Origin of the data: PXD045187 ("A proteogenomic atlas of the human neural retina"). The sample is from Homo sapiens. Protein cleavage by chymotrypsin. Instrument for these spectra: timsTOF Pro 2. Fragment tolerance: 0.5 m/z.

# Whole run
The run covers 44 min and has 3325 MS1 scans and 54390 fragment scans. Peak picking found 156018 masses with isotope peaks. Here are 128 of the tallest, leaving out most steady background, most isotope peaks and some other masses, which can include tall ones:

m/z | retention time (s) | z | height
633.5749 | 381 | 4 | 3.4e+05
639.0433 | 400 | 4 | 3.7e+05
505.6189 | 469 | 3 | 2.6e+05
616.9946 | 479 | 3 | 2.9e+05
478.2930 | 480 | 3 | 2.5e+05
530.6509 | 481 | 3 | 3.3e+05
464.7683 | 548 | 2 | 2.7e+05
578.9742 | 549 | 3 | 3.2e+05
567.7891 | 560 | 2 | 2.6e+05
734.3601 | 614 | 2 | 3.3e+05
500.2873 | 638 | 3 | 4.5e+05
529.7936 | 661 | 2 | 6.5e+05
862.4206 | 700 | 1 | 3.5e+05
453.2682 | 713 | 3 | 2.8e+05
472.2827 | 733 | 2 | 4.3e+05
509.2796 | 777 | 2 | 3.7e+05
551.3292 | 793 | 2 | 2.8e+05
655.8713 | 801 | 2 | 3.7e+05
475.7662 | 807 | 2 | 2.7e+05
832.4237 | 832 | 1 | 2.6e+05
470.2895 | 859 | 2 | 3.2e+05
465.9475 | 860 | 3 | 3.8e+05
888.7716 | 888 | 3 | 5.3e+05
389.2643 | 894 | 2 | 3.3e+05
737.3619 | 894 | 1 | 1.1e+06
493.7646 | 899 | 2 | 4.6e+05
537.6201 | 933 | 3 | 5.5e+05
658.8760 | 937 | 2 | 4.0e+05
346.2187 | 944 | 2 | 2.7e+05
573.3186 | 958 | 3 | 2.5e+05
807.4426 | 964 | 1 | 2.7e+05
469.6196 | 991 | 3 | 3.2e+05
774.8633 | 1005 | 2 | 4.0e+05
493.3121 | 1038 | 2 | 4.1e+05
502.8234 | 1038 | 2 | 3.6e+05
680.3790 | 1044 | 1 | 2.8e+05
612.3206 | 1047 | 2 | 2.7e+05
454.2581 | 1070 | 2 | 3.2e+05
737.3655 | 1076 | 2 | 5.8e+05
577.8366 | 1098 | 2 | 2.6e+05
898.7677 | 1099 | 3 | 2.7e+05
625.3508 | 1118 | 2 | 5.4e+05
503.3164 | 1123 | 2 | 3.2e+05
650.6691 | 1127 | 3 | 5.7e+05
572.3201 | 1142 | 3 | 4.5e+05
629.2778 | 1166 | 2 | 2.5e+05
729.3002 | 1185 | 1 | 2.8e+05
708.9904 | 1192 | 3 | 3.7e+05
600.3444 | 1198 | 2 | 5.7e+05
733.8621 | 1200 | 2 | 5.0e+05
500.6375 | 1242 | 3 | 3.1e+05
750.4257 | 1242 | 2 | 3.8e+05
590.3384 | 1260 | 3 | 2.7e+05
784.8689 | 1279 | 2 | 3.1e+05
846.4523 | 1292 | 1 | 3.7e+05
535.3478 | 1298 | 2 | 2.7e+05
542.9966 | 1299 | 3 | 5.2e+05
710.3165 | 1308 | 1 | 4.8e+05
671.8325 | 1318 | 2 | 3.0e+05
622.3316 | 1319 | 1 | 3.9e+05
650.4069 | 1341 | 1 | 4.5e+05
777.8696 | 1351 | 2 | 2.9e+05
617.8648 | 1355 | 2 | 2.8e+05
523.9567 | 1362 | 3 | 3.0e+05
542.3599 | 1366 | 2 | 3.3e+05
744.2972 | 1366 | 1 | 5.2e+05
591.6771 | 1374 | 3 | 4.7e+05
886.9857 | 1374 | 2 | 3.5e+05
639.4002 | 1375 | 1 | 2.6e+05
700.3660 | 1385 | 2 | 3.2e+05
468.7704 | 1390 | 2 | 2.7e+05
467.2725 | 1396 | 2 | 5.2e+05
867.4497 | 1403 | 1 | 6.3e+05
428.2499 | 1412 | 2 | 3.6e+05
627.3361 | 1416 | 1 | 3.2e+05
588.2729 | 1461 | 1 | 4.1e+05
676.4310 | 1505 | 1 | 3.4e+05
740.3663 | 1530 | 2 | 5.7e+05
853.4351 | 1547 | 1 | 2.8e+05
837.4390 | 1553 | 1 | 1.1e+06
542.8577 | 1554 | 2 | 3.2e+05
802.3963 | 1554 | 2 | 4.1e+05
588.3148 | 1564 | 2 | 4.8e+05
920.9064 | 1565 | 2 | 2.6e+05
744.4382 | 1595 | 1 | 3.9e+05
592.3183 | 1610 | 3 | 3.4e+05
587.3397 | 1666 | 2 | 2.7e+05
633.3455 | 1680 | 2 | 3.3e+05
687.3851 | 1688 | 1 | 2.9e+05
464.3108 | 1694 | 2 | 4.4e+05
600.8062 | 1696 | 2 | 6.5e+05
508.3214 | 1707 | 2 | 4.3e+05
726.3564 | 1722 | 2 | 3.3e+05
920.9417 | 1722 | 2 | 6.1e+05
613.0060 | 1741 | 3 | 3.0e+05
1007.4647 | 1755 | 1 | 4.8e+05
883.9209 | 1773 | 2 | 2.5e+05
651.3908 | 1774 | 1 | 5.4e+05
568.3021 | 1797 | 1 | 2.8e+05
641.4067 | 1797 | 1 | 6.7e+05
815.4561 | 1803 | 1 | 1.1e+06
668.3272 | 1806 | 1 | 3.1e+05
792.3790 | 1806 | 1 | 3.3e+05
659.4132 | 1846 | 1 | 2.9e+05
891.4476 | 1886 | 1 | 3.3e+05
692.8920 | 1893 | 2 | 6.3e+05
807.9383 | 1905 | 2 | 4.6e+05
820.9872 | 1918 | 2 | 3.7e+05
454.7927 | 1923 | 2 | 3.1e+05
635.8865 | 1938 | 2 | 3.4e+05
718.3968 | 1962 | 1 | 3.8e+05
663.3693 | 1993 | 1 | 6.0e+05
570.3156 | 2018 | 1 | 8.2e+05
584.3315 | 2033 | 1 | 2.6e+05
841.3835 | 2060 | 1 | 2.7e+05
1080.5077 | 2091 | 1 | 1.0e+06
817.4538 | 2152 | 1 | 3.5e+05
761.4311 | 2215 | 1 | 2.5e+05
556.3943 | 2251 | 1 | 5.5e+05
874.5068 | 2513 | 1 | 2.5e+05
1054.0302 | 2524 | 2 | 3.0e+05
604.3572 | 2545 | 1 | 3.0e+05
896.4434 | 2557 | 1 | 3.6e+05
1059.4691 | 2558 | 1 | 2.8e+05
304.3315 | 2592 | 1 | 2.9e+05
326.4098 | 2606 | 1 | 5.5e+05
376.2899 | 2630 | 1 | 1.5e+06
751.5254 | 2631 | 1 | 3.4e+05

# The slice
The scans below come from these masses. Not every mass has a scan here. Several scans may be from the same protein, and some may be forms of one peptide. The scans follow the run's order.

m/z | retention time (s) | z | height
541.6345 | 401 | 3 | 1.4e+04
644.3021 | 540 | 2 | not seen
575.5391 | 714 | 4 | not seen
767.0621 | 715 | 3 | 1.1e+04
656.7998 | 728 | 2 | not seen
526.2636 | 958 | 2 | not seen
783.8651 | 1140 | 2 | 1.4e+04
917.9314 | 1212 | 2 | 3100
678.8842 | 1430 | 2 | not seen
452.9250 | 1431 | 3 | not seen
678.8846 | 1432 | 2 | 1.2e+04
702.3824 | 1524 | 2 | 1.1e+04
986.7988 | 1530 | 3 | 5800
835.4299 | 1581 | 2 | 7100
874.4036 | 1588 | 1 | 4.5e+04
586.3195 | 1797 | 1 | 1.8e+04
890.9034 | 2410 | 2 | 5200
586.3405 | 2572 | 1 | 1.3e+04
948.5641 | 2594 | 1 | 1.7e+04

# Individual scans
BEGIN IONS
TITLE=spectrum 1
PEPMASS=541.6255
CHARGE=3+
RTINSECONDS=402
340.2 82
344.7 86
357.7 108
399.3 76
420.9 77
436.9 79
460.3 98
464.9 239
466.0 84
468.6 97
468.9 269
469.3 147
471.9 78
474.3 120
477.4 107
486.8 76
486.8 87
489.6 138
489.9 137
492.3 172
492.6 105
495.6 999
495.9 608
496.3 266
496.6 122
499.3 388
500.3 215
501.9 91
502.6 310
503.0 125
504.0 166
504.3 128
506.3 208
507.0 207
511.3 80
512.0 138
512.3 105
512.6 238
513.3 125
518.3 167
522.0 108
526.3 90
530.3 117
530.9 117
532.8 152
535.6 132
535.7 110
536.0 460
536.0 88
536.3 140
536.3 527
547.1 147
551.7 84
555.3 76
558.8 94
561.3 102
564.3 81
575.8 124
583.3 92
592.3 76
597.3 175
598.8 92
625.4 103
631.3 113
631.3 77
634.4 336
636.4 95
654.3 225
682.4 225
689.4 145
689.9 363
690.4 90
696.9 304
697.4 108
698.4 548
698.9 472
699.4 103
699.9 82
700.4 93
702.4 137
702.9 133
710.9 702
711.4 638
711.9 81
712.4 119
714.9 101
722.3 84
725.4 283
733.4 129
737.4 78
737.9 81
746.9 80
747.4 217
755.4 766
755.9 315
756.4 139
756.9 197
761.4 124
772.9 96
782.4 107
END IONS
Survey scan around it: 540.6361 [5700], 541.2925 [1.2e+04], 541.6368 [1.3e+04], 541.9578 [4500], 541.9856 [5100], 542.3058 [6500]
Fragment matches: 340.2 -> y3 +HIA, 469.3 -> y4 +E, 625.4 -> y5 +R, 682.4 -> y6 +G, 634.4 -> y11++, 698.4 -> y12++ +Q, 755.4 -> y13++ +N, 710.9 -> b12++, 536.0 -> precursor-H2O+++
Hits:
1. LNQEKAEKGREHIA, 99%

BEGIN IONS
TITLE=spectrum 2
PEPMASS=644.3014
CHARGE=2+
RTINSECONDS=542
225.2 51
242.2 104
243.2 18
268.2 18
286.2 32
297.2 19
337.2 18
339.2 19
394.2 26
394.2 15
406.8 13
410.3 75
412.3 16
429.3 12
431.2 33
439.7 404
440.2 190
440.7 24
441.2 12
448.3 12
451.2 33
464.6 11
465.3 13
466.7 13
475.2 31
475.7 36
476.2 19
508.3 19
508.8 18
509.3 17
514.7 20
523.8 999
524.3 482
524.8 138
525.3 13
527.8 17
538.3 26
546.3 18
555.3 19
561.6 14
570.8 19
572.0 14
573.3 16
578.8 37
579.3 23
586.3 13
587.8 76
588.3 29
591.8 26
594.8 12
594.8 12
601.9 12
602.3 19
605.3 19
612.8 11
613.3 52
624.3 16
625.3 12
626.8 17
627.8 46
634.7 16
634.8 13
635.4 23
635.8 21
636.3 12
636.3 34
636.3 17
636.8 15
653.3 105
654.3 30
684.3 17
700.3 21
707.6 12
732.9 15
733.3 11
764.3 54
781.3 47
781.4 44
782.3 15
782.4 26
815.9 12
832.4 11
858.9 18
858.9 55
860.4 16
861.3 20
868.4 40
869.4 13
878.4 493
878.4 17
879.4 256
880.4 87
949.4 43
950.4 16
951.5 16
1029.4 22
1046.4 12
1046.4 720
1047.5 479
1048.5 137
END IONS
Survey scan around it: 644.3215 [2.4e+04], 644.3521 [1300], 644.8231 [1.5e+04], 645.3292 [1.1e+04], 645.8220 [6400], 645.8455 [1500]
Fragment matches: 878.4 -> y7, 439.7 -> y7++, 949.4 -> y8 +A, 475.2 -> y8++, 410.3 -> b4, 524.3 -> b5 +N, 653.3 -> b6 +E, 781.3 -> b7 +K, 861.3 -> y7-NH3, 654.3 -> b6 M+1, 950.4 -> y8 M+1
Hits:
1. SNHANEKVEM[+15.9949]L, 95%

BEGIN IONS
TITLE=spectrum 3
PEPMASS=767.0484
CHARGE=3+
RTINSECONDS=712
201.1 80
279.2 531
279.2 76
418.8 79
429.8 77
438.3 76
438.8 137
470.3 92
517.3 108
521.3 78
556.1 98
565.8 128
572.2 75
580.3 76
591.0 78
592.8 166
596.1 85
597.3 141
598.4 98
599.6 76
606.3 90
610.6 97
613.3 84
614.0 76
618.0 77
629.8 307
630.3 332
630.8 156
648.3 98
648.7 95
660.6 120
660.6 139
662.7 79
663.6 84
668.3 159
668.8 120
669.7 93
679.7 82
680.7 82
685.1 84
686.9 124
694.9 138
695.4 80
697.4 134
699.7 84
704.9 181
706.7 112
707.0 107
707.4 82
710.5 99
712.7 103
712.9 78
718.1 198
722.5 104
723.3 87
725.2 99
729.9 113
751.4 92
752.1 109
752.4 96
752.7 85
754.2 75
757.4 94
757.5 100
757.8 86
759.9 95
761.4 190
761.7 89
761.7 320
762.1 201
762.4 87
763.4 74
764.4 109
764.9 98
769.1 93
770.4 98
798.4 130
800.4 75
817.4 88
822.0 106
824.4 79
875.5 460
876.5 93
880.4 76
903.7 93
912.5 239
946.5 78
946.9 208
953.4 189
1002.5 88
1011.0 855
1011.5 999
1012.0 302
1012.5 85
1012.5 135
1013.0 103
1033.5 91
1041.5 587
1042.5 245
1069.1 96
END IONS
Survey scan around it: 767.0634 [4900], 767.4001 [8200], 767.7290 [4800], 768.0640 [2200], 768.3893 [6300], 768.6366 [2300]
Fragment matches: 279.2 -> y2 +PY, 521.3 -> y4 +NK, 875.5 -> y7 +PKE, 438.3 -> y7++, 946.5 -> y8 +A, 1033.5 -> y9 +S, 629.8 -> y11++ +PQ, 751.4 -> y13++ +NE, 662.7 -> y17+++, 201.1 -> b2 +EA, 470.3 -> b4 +LR, 798.4 -> b7 +QAE, 912.5 -> b8 +N, 1041.5 -> b9 +E, 712.9 -> b13++, 946.9 -> b17++, 1011.5 -> b18++ +K, 572.2 -> y10-H2O++, 580.3 -> b5-H2O, 770.4 -> a7, 876.5 -> y7 M+1, 1042.5 -> b9 M+1
Hits:
1. EALRQAENEPQSAPKENKPY, 99%

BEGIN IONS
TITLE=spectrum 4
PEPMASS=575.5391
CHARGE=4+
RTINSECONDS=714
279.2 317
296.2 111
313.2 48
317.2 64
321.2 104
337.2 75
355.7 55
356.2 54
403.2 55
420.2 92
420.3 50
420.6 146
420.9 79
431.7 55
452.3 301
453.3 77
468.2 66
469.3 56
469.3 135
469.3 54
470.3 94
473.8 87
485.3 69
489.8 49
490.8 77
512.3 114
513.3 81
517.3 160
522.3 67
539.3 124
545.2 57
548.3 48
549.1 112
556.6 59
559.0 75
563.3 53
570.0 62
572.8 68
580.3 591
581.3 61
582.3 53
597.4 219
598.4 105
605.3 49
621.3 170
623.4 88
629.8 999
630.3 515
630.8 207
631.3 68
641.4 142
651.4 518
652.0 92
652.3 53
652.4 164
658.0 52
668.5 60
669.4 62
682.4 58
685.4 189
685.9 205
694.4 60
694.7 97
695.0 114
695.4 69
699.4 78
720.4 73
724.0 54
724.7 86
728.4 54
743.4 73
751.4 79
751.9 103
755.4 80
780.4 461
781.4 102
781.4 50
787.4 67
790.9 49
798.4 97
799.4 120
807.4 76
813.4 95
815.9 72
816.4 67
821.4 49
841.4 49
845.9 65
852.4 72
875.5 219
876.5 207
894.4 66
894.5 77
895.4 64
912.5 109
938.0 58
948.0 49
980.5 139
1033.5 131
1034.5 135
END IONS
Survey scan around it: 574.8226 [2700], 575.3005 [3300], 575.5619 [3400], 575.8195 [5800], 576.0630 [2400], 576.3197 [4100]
Same neutral mass as scan 3, at another charge and at about the same time. Recurring here: scan 3's b7, b8, y2, y7, y9 and y11++.
Fragment matches: 279.2 -> y2 +PY, 875.5 -> y7, 473.8 -> y8++ +A, 1033.5 -> y9 +S, 517.3 -> y9++, 629.8 -> y11++ +PQ, 669.4 -> b6, 798.4 -> b7 +E, 912.5 -> b8 +N, 296.2 -> b3-H2O, 452.3 -> b4-H2O, 580.3 -> b5-H2O, 651.4 -> b6-H2O, 780.4 -> b7-H2O, 641.4 -> a6, 694.7 -> y12++ or y18-H2O+++
Hits:
1. EALRQAENEPQSAPKENKPY, 99%

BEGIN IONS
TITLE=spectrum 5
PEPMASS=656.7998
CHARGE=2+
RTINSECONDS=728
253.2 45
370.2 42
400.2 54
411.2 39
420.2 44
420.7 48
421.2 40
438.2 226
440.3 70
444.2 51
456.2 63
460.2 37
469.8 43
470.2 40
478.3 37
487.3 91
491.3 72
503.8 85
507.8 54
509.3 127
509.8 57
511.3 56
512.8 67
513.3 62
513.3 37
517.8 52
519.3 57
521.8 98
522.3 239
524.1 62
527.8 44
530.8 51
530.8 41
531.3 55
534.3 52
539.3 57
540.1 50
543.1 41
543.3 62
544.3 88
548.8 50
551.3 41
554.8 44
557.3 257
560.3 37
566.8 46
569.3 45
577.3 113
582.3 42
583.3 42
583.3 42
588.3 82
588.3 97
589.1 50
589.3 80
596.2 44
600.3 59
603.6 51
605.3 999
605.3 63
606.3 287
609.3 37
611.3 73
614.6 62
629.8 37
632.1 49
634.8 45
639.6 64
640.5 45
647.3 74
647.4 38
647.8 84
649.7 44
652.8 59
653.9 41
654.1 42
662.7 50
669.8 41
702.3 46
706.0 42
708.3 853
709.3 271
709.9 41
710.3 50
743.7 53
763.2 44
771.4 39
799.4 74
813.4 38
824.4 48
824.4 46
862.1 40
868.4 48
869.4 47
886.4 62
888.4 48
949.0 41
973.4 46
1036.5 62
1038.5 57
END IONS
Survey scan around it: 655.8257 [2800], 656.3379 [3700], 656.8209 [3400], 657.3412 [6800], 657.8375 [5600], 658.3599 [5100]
Fragment matches: 253.2 -> y2 +AY, 611.3 -> y6, 708.3 -> y7 +P, 534.3 -> b6, 605.3 -> b7 +A, 702.3 -> b8 +P, 799.4 -> b9 +P, 886.4 -> b10 +S, 973.4 -> b11 +S, 487.3 -> b11++, 460.2 -> b5-NH3, 588.3 -> b7-NH3, 868.4 -> b10-H2O, 521.8 -> b12-H2O++, 577.3 -> a7, 647.8 -> precursor-H2O++, 709.3 -> y7 M+1
Hits:
1. QHGGPGAPPSSSAY, 99%

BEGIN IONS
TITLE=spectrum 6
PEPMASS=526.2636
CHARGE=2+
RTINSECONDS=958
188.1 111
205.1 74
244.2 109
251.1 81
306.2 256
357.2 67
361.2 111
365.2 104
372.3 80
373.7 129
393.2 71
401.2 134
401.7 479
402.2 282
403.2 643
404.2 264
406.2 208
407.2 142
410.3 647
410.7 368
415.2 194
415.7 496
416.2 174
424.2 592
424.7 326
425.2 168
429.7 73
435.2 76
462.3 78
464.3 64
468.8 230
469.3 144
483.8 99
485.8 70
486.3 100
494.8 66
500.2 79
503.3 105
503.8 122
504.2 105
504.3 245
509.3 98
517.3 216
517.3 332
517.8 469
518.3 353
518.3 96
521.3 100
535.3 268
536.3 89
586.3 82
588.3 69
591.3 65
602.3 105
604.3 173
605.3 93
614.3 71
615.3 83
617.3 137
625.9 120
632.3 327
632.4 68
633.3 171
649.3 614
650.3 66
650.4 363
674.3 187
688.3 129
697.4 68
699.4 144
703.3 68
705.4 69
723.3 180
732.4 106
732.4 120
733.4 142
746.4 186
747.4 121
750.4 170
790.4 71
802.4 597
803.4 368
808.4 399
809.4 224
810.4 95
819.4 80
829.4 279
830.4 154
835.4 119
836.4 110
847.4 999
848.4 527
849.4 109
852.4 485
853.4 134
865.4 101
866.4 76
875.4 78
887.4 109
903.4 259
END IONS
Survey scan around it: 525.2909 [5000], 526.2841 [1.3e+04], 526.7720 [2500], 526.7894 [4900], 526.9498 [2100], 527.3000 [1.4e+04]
Fragment matches: 205.1 -> y1 +W, 306.2 -> y2 +T, 403.2 -> y3 +P, 808.4 -> y6 +KYN, 468.8 -> y7++ +K, 244.2 -> b2 +DK, 372.3 -> b3 +K, 535.3 -> b4 +Y, 649.3 -> b5 +N, 746.4 -> b6 +P, 847.4 -> b7 +T, 424.2 -> b7++, 500.2 -> y4-NH3, 790.4 -> y6-H2O, 632.4 -> b5-NH3, 829.4 -> b7-H2O, 819.4 -> a7, 536.3 -> b4 M+1, 650.3 -> b5 M+1, 809.4 -> y6 M+1, 848.4 -> b7 M+1
Hits:
1. DKKYNPTW, 99%

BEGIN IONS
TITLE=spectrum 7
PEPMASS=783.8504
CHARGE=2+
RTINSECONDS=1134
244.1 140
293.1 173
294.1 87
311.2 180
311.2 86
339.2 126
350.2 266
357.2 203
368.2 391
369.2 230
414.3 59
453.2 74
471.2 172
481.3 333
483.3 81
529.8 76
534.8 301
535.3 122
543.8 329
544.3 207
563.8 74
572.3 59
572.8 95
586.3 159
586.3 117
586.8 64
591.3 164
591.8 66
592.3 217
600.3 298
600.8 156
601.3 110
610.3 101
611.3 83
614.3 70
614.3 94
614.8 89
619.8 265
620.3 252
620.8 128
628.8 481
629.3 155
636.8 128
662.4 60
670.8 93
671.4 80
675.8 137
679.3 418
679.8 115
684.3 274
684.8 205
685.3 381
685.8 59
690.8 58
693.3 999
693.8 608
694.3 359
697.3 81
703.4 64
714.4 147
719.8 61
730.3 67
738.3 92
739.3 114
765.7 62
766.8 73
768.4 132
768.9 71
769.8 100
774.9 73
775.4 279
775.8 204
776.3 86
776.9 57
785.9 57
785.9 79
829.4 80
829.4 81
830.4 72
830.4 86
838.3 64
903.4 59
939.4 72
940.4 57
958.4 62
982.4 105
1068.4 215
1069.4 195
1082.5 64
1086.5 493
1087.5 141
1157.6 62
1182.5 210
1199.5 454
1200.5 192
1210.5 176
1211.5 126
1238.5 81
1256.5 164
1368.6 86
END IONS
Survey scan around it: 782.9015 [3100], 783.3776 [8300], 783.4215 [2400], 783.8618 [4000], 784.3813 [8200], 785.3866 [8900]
Fragment matches: 311.2 -> y2 +EY, 368.2 -> y3 +G, 481.3 -> y4 +L, 610.3 -> y5 +E, 738.3 -> y6 +Q, 1210.5 -> y10, 662.4 -> y11++ +L, 244.1 -> b2 +EN, 357.2 -> b3 +L, 471.2 -> b4 +N, 586.3 -> b5 +D, 714.4 -> b6 +K, 829.4 -> b7 +D, 1086.5 -> b9 +QE, 543.8 -> b9++, 1199.5 -> b10 +L, 1256.5 -> b11 +G, 628.8 -> b11++, 693.3 -> b12++ +E, 293.1 -> y2-H2O, 350.2 -> y3-H2O, 592.3 -> y5-H2O, 339.2 -> b3-H2O, 453.2 -> b4-H2O, 697.3 -> b6-NH3, 939.4 -> b8-H2O, 1068.4 -> b9-H2O, 1182.5 -> b10-NH3, 1238.5 -> b11-H2O, 1368.6 -> b12-NH3, 774.9 -> precursor-H2O++, 1087.5 -> b9 M+1, 1200.5 -> b10 M+1, 1211.5 -> y10 M+1
Hits:
1. ENLNDKDQELGEY, 99%

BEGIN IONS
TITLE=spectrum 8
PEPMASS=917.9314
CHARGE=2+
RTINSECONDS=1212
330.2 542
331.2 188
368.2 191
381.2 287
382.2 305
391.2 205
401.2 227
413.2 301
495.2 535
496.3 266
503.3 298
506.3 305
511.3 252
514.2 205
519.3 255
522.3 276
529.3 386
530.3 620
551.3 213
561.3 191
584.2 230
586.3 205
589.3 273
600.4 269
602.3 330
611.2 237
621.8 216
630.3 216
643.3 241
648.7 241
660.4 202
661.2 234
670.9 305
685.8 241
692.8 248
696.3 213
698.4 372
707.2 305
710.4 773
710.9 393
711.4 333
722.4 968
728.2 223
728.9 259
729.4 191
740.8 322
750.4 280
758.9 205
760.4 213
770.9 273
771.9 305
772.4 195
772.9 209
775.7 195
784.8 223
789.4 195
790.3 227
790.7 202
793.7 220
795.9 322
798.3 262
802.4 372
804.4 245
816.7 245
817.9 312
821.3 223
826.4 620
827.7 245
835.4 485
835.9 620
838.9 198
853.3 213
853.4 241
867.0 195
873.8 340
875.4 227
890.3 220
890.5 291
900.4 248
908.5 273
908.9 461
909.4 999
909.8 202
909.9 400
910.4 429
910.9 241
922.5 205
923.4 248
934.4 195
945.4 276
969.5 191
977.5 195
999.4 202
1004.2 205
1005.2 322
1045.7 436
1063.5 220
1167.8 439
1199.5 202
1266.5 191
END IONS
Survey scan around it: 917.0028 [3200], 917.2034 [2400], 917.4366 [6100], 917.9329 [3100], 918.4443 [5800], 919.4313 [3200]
Fragment matches: 381.2 -> y3 +SQF, 495.2 -> y4 +N, 722.4 -> y6 +QV, 835.4 -> y7 +I, 838.9 -> y16++, 401.2 -> b4, 529.3 -> b5 +Q, 586.3 -> b6 +G, 643.3 -> b7 +G, 670.9 -> b14++, 875.4 -> y8-NH3, 511.3 -> b5-H2O, 908.9 -> precursor-H2O++
Hits:
1. ASNKQGGQGDGIQVNSQF, 99%

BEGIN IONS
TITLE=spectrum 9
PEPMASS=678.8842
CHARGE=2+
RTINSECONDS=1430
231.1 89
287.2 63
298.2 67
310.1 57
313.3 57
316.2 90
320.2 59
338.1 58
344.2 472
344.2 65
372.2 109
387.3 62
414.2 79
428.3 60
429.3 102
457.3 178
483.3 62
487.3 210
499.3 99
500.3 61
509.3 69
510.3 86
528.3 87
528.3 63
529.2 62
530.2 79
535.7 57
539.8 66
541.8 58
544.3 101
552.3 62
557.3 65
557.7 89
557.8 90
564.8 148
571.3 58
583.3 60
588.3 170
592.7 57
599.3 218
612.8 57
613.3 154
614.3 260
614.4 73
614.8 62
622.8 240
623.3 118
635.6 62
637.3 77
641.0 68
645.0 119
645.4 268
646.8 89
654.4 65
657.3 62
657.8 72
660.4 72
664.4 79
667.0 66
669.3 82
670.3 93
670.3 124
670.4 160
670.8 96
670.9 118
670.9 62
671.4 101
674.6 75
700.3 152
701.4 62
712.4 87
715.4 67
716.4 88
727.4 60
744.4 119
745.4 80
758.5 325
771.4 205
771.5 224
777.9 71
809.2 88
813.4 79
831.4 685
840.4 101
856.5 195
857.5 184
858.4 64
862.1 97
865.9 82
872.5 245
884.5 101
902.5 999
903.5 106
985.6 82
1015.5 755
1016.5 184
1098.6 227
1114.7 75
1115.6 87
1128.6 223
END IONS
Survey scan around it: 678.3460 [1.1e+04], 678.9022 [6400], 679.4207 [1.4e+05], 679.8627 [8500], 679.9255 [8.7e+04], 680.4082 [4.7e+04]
Fragment matches: 645.4 -> y5, 758.5 -> y6 +L, 429.3 -> y7++ +V, 985.6 -> y8 +K, 1114.7 -> y9 +E, 372.2 -> b3 +NQE, 599.3 -> b5 +KV, 712.4 -> b6 +L, 483.3 -> b4-NH3, 344.2 -> a3
Hits:
1. NQEKVLPRLPY, 99%

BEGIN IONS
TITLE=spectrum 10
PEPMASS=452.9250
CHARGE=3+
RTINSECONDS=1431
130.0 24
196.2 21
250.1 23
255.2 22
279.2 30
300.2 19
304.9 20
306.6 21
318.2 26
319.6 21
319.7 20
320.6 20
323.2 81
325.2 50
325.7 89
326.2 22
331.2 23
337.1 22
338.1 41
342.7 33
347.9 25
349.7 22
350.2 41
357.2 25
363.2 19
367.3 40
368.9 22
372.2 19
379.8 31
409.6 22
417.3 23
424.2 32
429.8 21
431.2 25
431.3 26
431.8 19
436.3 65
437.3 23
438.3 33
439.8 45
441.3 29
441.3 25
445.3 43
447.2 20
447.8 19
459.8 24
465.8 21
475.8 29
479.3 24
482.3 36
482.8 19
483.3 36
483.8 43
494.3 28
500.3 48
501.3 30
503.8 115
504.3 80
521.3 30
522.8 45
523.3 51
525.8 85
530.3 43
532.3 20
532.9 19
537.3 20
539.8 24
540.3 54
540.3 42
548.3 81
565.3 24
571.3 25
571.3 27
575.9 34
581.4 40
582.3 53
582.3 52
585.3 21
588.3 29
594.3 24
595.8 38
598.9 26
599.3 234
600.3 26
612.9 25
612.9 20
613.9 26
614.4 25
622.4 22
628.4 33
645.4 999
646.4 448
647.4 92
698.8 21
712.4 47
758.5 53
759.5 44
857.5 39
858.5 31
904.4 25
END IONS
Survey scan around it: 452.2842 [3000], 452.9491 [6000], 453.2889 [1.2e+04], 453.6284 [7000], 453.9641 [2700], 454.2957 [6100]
The same neutral mass as scan 9, at another charge and at about the same time. Shared peaks include that scan's b3, b5, b6, y5 and y6.
Fragment matches: 279.2 -> y2 +PY, 548.3 -> y4 +RL, 645.4 -> y5 +P, 323.2 -> y5++, 758.5 -> y6 +L, 857.5 -> y7 +V, 372.2 -> b3 +NQE, 500.3 -> b4 +K, 599.3 -> b5 +V, 712.4 -> b6 +L, 600.3 -> b5 M+1, 646.4 -> y5 M+1
Hits:
1. NQEKVLPRLPY, 99%

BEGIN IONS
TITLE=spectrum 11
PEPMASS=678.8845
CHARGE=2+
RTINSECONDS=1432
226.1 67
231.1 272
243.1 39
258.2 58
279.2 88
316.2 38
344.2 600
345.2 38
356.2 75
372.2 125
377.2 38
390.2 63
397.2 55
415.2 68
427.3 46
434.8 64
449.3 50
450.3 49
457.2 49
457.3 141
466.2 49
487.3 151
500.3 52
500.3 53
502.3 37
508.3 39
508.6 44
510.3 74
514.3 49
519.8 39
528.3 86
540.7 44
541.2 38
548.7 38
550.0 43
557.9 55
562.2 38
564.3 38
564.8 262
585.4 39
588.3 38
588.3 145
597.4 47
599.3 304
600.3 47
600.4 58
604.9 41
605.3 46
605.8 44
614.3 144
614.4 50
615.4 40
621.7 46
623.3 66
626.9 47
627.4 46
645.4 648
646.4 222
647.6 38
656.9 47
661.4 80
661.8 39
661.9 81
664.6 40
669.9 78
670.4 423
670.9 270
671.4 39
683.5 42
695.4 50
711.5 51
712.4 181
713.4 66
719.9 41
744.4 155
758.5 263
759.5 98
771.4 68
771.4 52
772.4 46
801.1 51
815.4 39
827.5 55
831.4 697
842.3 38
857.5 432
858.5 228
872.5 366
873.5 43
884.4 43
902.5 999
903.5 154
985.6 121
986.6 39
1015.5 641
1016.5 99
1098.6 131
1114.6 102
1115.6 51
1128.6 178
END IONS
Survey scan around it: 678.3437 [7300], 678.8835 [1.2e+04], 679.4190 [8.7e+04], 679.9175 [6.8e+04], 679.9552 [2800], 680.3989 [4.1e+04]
Same precursor as scan 9 and at about the same time. The peaks in common include scan 9's b3, b5, b6, y5, y6, y8 and y9.
Fragment matches: 279.2 -> y2 +PY, 645.4 -> y5 +PRL, 758.5 -> y6 +L, 857.5 -> y7 +V, 985.6 -> y8 +K, 1114.6 -> y9 +E, 243.1 -> b2 +NQ, 372.2 -> b3 +E, 500.3 -> b4 +K, 599.3 -> b5 +V, 712.4 -> b6 +L, 588.3 -> b10++, 226.1 -> b2-NH3, 695.4 -> b6-NH3, 344.2 -> a3, 600.3 -> b5 M+1, 646.4 -> y5 M+1, 713.4 -> b6 M+1, 759.5 -> y6 M+1, 858.5 -> y7 M+1, 986.6 -> y8 M+1, 1115.6 -> y9 M+1
Hits:
1. NQEKVLPRLPY, 99%

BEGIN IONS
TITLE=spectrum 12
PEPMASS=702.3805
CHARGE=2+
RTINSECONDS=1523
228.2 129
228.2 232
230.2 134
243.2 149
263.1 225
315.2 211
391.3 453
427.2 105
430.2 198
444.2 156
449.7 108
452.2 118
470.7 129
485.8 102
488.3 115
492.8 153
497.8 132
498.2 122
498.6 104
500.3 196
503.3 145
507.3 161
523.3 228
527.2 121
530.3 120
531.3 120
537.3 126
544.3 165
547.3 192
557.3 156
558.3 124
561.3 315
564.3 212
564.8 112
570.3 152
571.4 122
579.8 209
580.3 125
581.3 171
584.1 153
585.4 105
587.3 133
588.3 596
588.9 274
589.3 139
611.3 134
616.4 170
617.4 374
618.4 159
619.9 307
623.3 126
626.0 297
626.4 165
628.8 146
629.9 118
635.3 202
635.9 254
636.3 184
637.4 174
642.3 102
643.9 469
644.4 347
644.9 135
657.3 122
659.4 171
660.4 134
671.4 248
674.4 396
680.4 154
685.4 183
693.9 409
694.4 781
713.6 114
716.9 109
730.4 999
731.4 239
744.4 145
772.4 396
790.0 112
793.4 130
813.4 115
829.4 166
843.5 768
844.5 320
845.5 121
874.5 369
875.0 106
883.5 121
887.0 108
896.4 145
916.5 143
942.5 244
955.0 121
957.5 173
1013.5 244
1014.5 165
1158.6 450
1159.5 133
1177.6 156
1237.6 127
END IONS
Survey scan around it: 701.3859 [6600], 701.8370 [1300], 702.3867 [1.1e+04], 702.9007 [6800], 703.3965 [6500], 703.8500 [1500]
Fragment matches: 561.3 -> y5, 674.4 -> y6 +I, 916.5 -> y8 +EI, 1013.5 -> y9 +P, 228.2 -> b2 +VK, 391.3 -> b3 +Y, 488.3 -> b4 +P, 617.4 -> b5 +E, 730.4 -> b6 +I, 843.5 -> b7 +I, 957.5 -> b8 +N, 1158.6 -> b10 +SN, 430.2 -> y4-NH3, 544.3 -> y5-NH3, 657.3 -> y6-NH3, 643.9 -> b11++ or y11-H2O++, 618.4 -> b5 M+1, 731.4 -> b6 M+1, 844.5 -> b7 M+1, 1014.5 -> y9 M+1
Hits:
1. VKYPEIINSNQV, 99%

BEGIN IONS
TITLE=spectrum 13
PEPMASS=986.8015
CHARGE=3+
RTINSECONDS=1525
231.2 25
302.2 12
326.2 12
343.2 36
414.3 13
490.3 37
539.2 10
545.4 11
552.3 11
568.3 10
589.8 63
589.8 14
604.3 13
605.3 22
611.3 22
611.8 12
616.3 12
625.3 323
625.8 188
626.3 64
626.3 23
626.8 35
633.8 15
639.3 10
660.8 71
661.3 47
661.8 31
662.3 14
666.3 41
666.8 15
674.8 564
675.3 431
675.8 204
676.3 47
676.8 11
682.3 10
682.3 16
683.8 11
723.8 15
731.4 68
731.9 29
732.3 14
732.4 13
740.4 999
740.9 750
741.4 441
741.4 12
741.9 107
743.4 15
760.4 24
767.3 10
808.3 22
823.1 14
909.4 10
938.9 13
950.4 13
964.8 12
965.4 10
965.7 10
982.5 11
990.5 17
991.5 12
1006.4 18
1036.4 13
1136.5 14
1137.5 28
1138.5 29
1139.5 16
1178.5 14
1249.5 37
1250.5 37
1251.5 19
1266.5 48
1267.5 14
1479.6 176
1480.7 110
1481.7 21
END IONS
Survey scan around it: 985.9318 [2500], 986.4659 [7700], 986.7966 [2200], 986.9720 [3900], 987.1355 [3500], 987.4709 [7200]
Fragment matches: 1137.5 -> y9, 1266.5 -> y10 +E, 760.4 -> y18+++, 611.3 -> b9++, 1249.5 -> y10-NH3, 1267.5 -> y10 M+1
Hits:
1. EQYMQWKINETLKEM[+15.9949]EEKKNEIT, 90%

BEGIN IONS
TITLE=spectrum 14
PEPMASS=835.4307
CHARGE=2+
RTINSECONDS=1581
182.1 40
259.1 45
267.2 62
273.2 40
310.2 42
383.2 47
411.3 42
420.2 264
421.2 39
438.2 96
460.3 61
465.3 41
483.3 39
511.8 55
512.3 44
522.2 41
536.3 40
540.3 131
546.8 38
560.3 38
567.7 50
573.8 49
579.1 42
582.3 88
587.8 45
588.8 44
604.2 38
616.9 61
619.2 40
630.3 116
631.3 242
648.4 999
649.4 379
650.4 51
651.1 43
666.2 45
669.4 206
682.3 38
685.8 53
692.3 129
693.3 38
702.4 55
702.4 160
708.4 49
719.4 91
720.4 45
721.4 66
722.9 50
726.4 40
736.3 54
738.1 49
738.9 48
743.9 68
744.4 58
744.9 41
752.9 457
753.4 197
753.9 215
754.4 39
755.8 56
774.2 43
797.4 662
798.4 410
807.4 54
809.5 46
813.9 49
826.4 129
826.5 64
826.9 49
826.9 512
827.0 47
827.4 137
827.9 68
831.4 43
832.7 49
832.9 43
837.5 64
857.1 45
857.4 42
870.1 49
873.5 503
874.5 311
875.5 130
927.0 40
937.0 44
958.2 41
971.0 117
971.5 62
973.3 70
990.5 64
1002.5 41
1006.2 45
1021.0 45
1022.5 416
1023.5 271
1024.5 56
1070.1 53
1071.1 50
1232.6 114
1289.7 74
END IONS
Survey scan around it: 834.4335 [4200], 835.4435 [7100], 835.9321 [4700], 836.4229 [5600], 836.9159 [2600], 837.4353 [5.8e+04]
Fragment matches: 267.2 -> y2 +TF, 438.2 -> y4 +GN, 648.4 -> y6 +PI, 719.4 -> y7 +A, 873.5 -> y9 +PG, 540.3 -> b5, 669.4 -> b6 +E, 726.4 -> b7 +G, 797.4 -> b8 +A, 1022.5 -> b11 +PGA, 1232.6 -> b13 +PI, 1289.7 -> b14 +G, 752.9 -> b16++ +NT, 420.2 -> y4-H2O, 630.3 -> y6-H2O, 631.3 -> y6-NH3, 522.2 -> b5-H2O, 708.4 -> b7-H2O, 512.3 -> a5, 702.4 -> y7-NH3 or b15++, 826.4 -> precursor-H2O++, 649.4 -> y6 M+1, 720.4 -> y7 M+1, 798.4 -> b8 M+1, 874.5 -> y9 M+1, 1023.5 -> b11 M+1
Hits:
1. SKPNIEGAPGAPIGNTF, 99%

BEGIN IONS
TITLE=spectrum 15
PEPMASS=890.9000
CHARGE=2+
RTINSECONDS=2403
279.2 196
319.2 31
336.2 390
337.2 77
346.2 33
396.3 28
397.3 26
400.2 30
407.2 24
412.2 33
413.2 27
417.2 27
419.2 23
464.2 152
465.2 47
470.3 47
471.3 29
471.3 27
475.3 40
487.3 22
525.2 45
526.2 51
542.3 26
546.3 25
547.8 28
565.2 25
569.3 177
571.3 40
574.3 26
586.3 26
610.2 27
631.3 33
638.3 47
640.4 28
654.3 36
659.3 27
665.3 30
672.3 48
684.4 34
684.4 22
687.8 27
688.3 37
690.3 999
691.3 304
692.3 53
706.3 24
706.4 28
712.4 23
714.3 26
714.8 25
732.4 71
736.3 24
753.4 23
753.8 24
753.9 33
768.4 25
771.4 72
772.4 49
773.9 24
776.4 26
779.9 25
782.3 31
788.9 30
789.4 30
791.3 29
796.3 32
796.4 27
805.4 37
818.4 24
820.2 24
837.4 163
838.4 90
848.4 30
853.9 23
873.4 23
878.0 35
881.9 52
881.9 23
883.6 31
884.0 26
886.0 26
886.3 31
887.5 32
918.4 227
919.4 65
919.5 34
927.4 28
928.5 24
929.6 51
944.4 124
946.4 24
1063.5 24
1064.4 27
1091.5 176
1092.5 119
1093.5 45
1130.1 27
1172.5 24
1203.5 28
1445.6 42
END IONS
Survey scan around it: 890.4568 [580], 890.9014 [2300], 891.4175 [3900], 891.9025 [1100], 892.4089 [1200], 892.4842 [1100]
Fragment matches: 279.2 -> y2 +PY, 336.2 -> y3 +G, 407.2 -> y4 +A, 464.2 -> y5 +G, 690.3 -> y7 +PE, 837.4 -> y8 +F, 470.3 -> b4, 569.3 -> b5 +V, 684.4 -> b6 +D, 944.4 -> b8 +EM, 1091.5 -> b9 +F, 1445.6 -> b13, 672.3 -> y7-H2O, 796.3 -> b7-NH3, 927.4 -> b8-NH3, 465.2 -> y5 M+1, 691.3 -> y7 M+1, 838.4 -> y8 M+1, 1092.5 -> b9 M+1
Hits:
1. [+42.0106]-MKPAVDEMFPEGAGPY, 99%

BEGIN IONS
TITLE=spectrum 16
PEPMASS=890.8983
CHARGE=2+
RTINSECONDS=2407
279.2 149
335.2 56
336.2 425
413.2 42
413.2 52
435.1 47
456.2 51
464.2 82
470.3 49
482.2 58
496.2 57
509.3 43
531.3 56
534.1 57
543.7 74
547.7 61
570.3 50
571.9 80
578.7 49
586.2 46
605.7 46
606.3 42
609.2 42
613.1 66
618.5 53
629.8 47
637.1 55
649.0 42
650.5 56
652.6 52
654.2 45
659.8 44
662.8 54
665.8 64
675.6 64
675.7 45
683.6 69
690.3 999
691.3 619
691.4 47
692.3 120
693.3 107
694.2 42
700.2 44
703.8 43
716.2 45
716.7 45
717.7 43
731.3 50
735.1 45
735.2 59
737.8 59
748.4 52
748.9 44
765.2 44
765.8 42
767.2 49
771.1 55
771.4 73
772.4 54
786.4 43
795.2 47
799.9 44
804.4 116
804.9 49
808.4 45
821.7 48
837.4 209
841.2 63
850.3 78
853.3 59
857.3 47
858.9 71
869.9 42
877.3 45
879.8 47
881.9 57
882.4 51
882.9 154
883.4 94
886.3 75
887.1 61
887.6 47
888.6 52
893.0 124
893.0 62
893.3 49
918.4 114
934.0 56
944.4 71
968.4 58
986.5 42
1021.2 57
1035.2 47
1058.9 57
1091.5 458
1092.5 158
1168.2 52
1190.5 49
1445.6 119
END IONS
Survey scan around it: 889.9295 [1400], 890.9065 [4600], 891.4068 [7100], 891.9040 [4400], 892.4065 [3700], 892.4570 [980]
Same precursor as scan 15 and at about the same time. Recurring here: scan 15's b8, b9, b13, y2, y3, y5, y7 and y8.
Fragment matches: 279.2 -> y2 +PY, 336.2 -> y3 +G, 464.2 -> y5 +GA, 690.3 -> y7 +PE, 837.4 -> y8 +F, 968.4 -> y9 +M, 804.4 -> y15++, 470.3 -> b4, 944.4 -> b8, 1091.5 -> b9 +F, 1445.6 -> b13, 1092.5 -> b9 M+1
Hits:
1. [+42.0106]-MKPAVDEMFPEGAGPY, 99%

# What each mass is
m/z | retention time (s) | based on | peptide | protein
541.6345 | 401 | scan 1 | LNQEKAEKGREHIA | SCG2
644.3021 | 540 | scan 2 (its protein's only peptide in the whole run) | SNHANEKVEM[+15.9949]L | ARHGEF26 (rests on one peptide)
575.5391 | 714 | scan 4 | EALRQAENEPQSAPKENKPY | SCG2
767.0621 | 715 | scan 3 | EALRQAENEPQSAPKENKPY | SCG2
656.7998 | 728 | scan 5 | QHGGPGAPPSSSAY | SEC31A
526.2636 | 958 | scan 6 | DKKYNPTW | DYNLL2 (or a close relative)
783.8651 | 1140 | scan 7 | ENLNDKDQELGEY | SCG2
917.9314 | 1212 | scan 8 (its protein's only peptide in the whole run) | ASNKQGGQGDGIQVNSQF | PRRC2C (rests on one peptide)
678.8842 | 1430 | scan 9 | NQEKVLPRLPY | SCG2
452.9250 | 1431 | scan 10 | NQEKVLPRLPY | SCG2
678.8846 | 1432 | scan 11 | NQEKVLPRLPY | SCG2
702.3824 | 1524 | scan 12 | VKYPEIINSNQV | SCG2
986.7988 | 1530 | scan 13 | EQYMQWKINETLKEM[+15.9949]EEKKNEIT | -
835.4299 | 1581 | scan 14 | SKPNIEGAPGAPIGNTF | SEC31A
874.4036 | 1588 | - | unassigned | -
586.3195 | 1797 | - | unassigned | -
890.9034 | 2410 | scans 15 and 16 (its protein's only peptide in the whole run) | [+42.0106]-MKPAVDEMFPEGAGPY | COPS9 (rests on one peptide)
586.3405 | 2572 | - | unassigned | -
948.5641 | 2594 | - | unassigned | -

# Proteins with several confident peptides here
- Scans 1, 3, 4, 7, 9, 10, 11 and 12: 5 peptides of Secretogranin-2 (SCG2, P13521). These scans cover residues 116-135, 458-468, 495-507, 513-524 and 597-610 of its 617 residues.
- Scans 5 and 14: 2 peptides of Protein transport protein Sec31A (SEC31A, O94979). These scans cover residues 954-967 and 1080-1096 of its 1220 residues.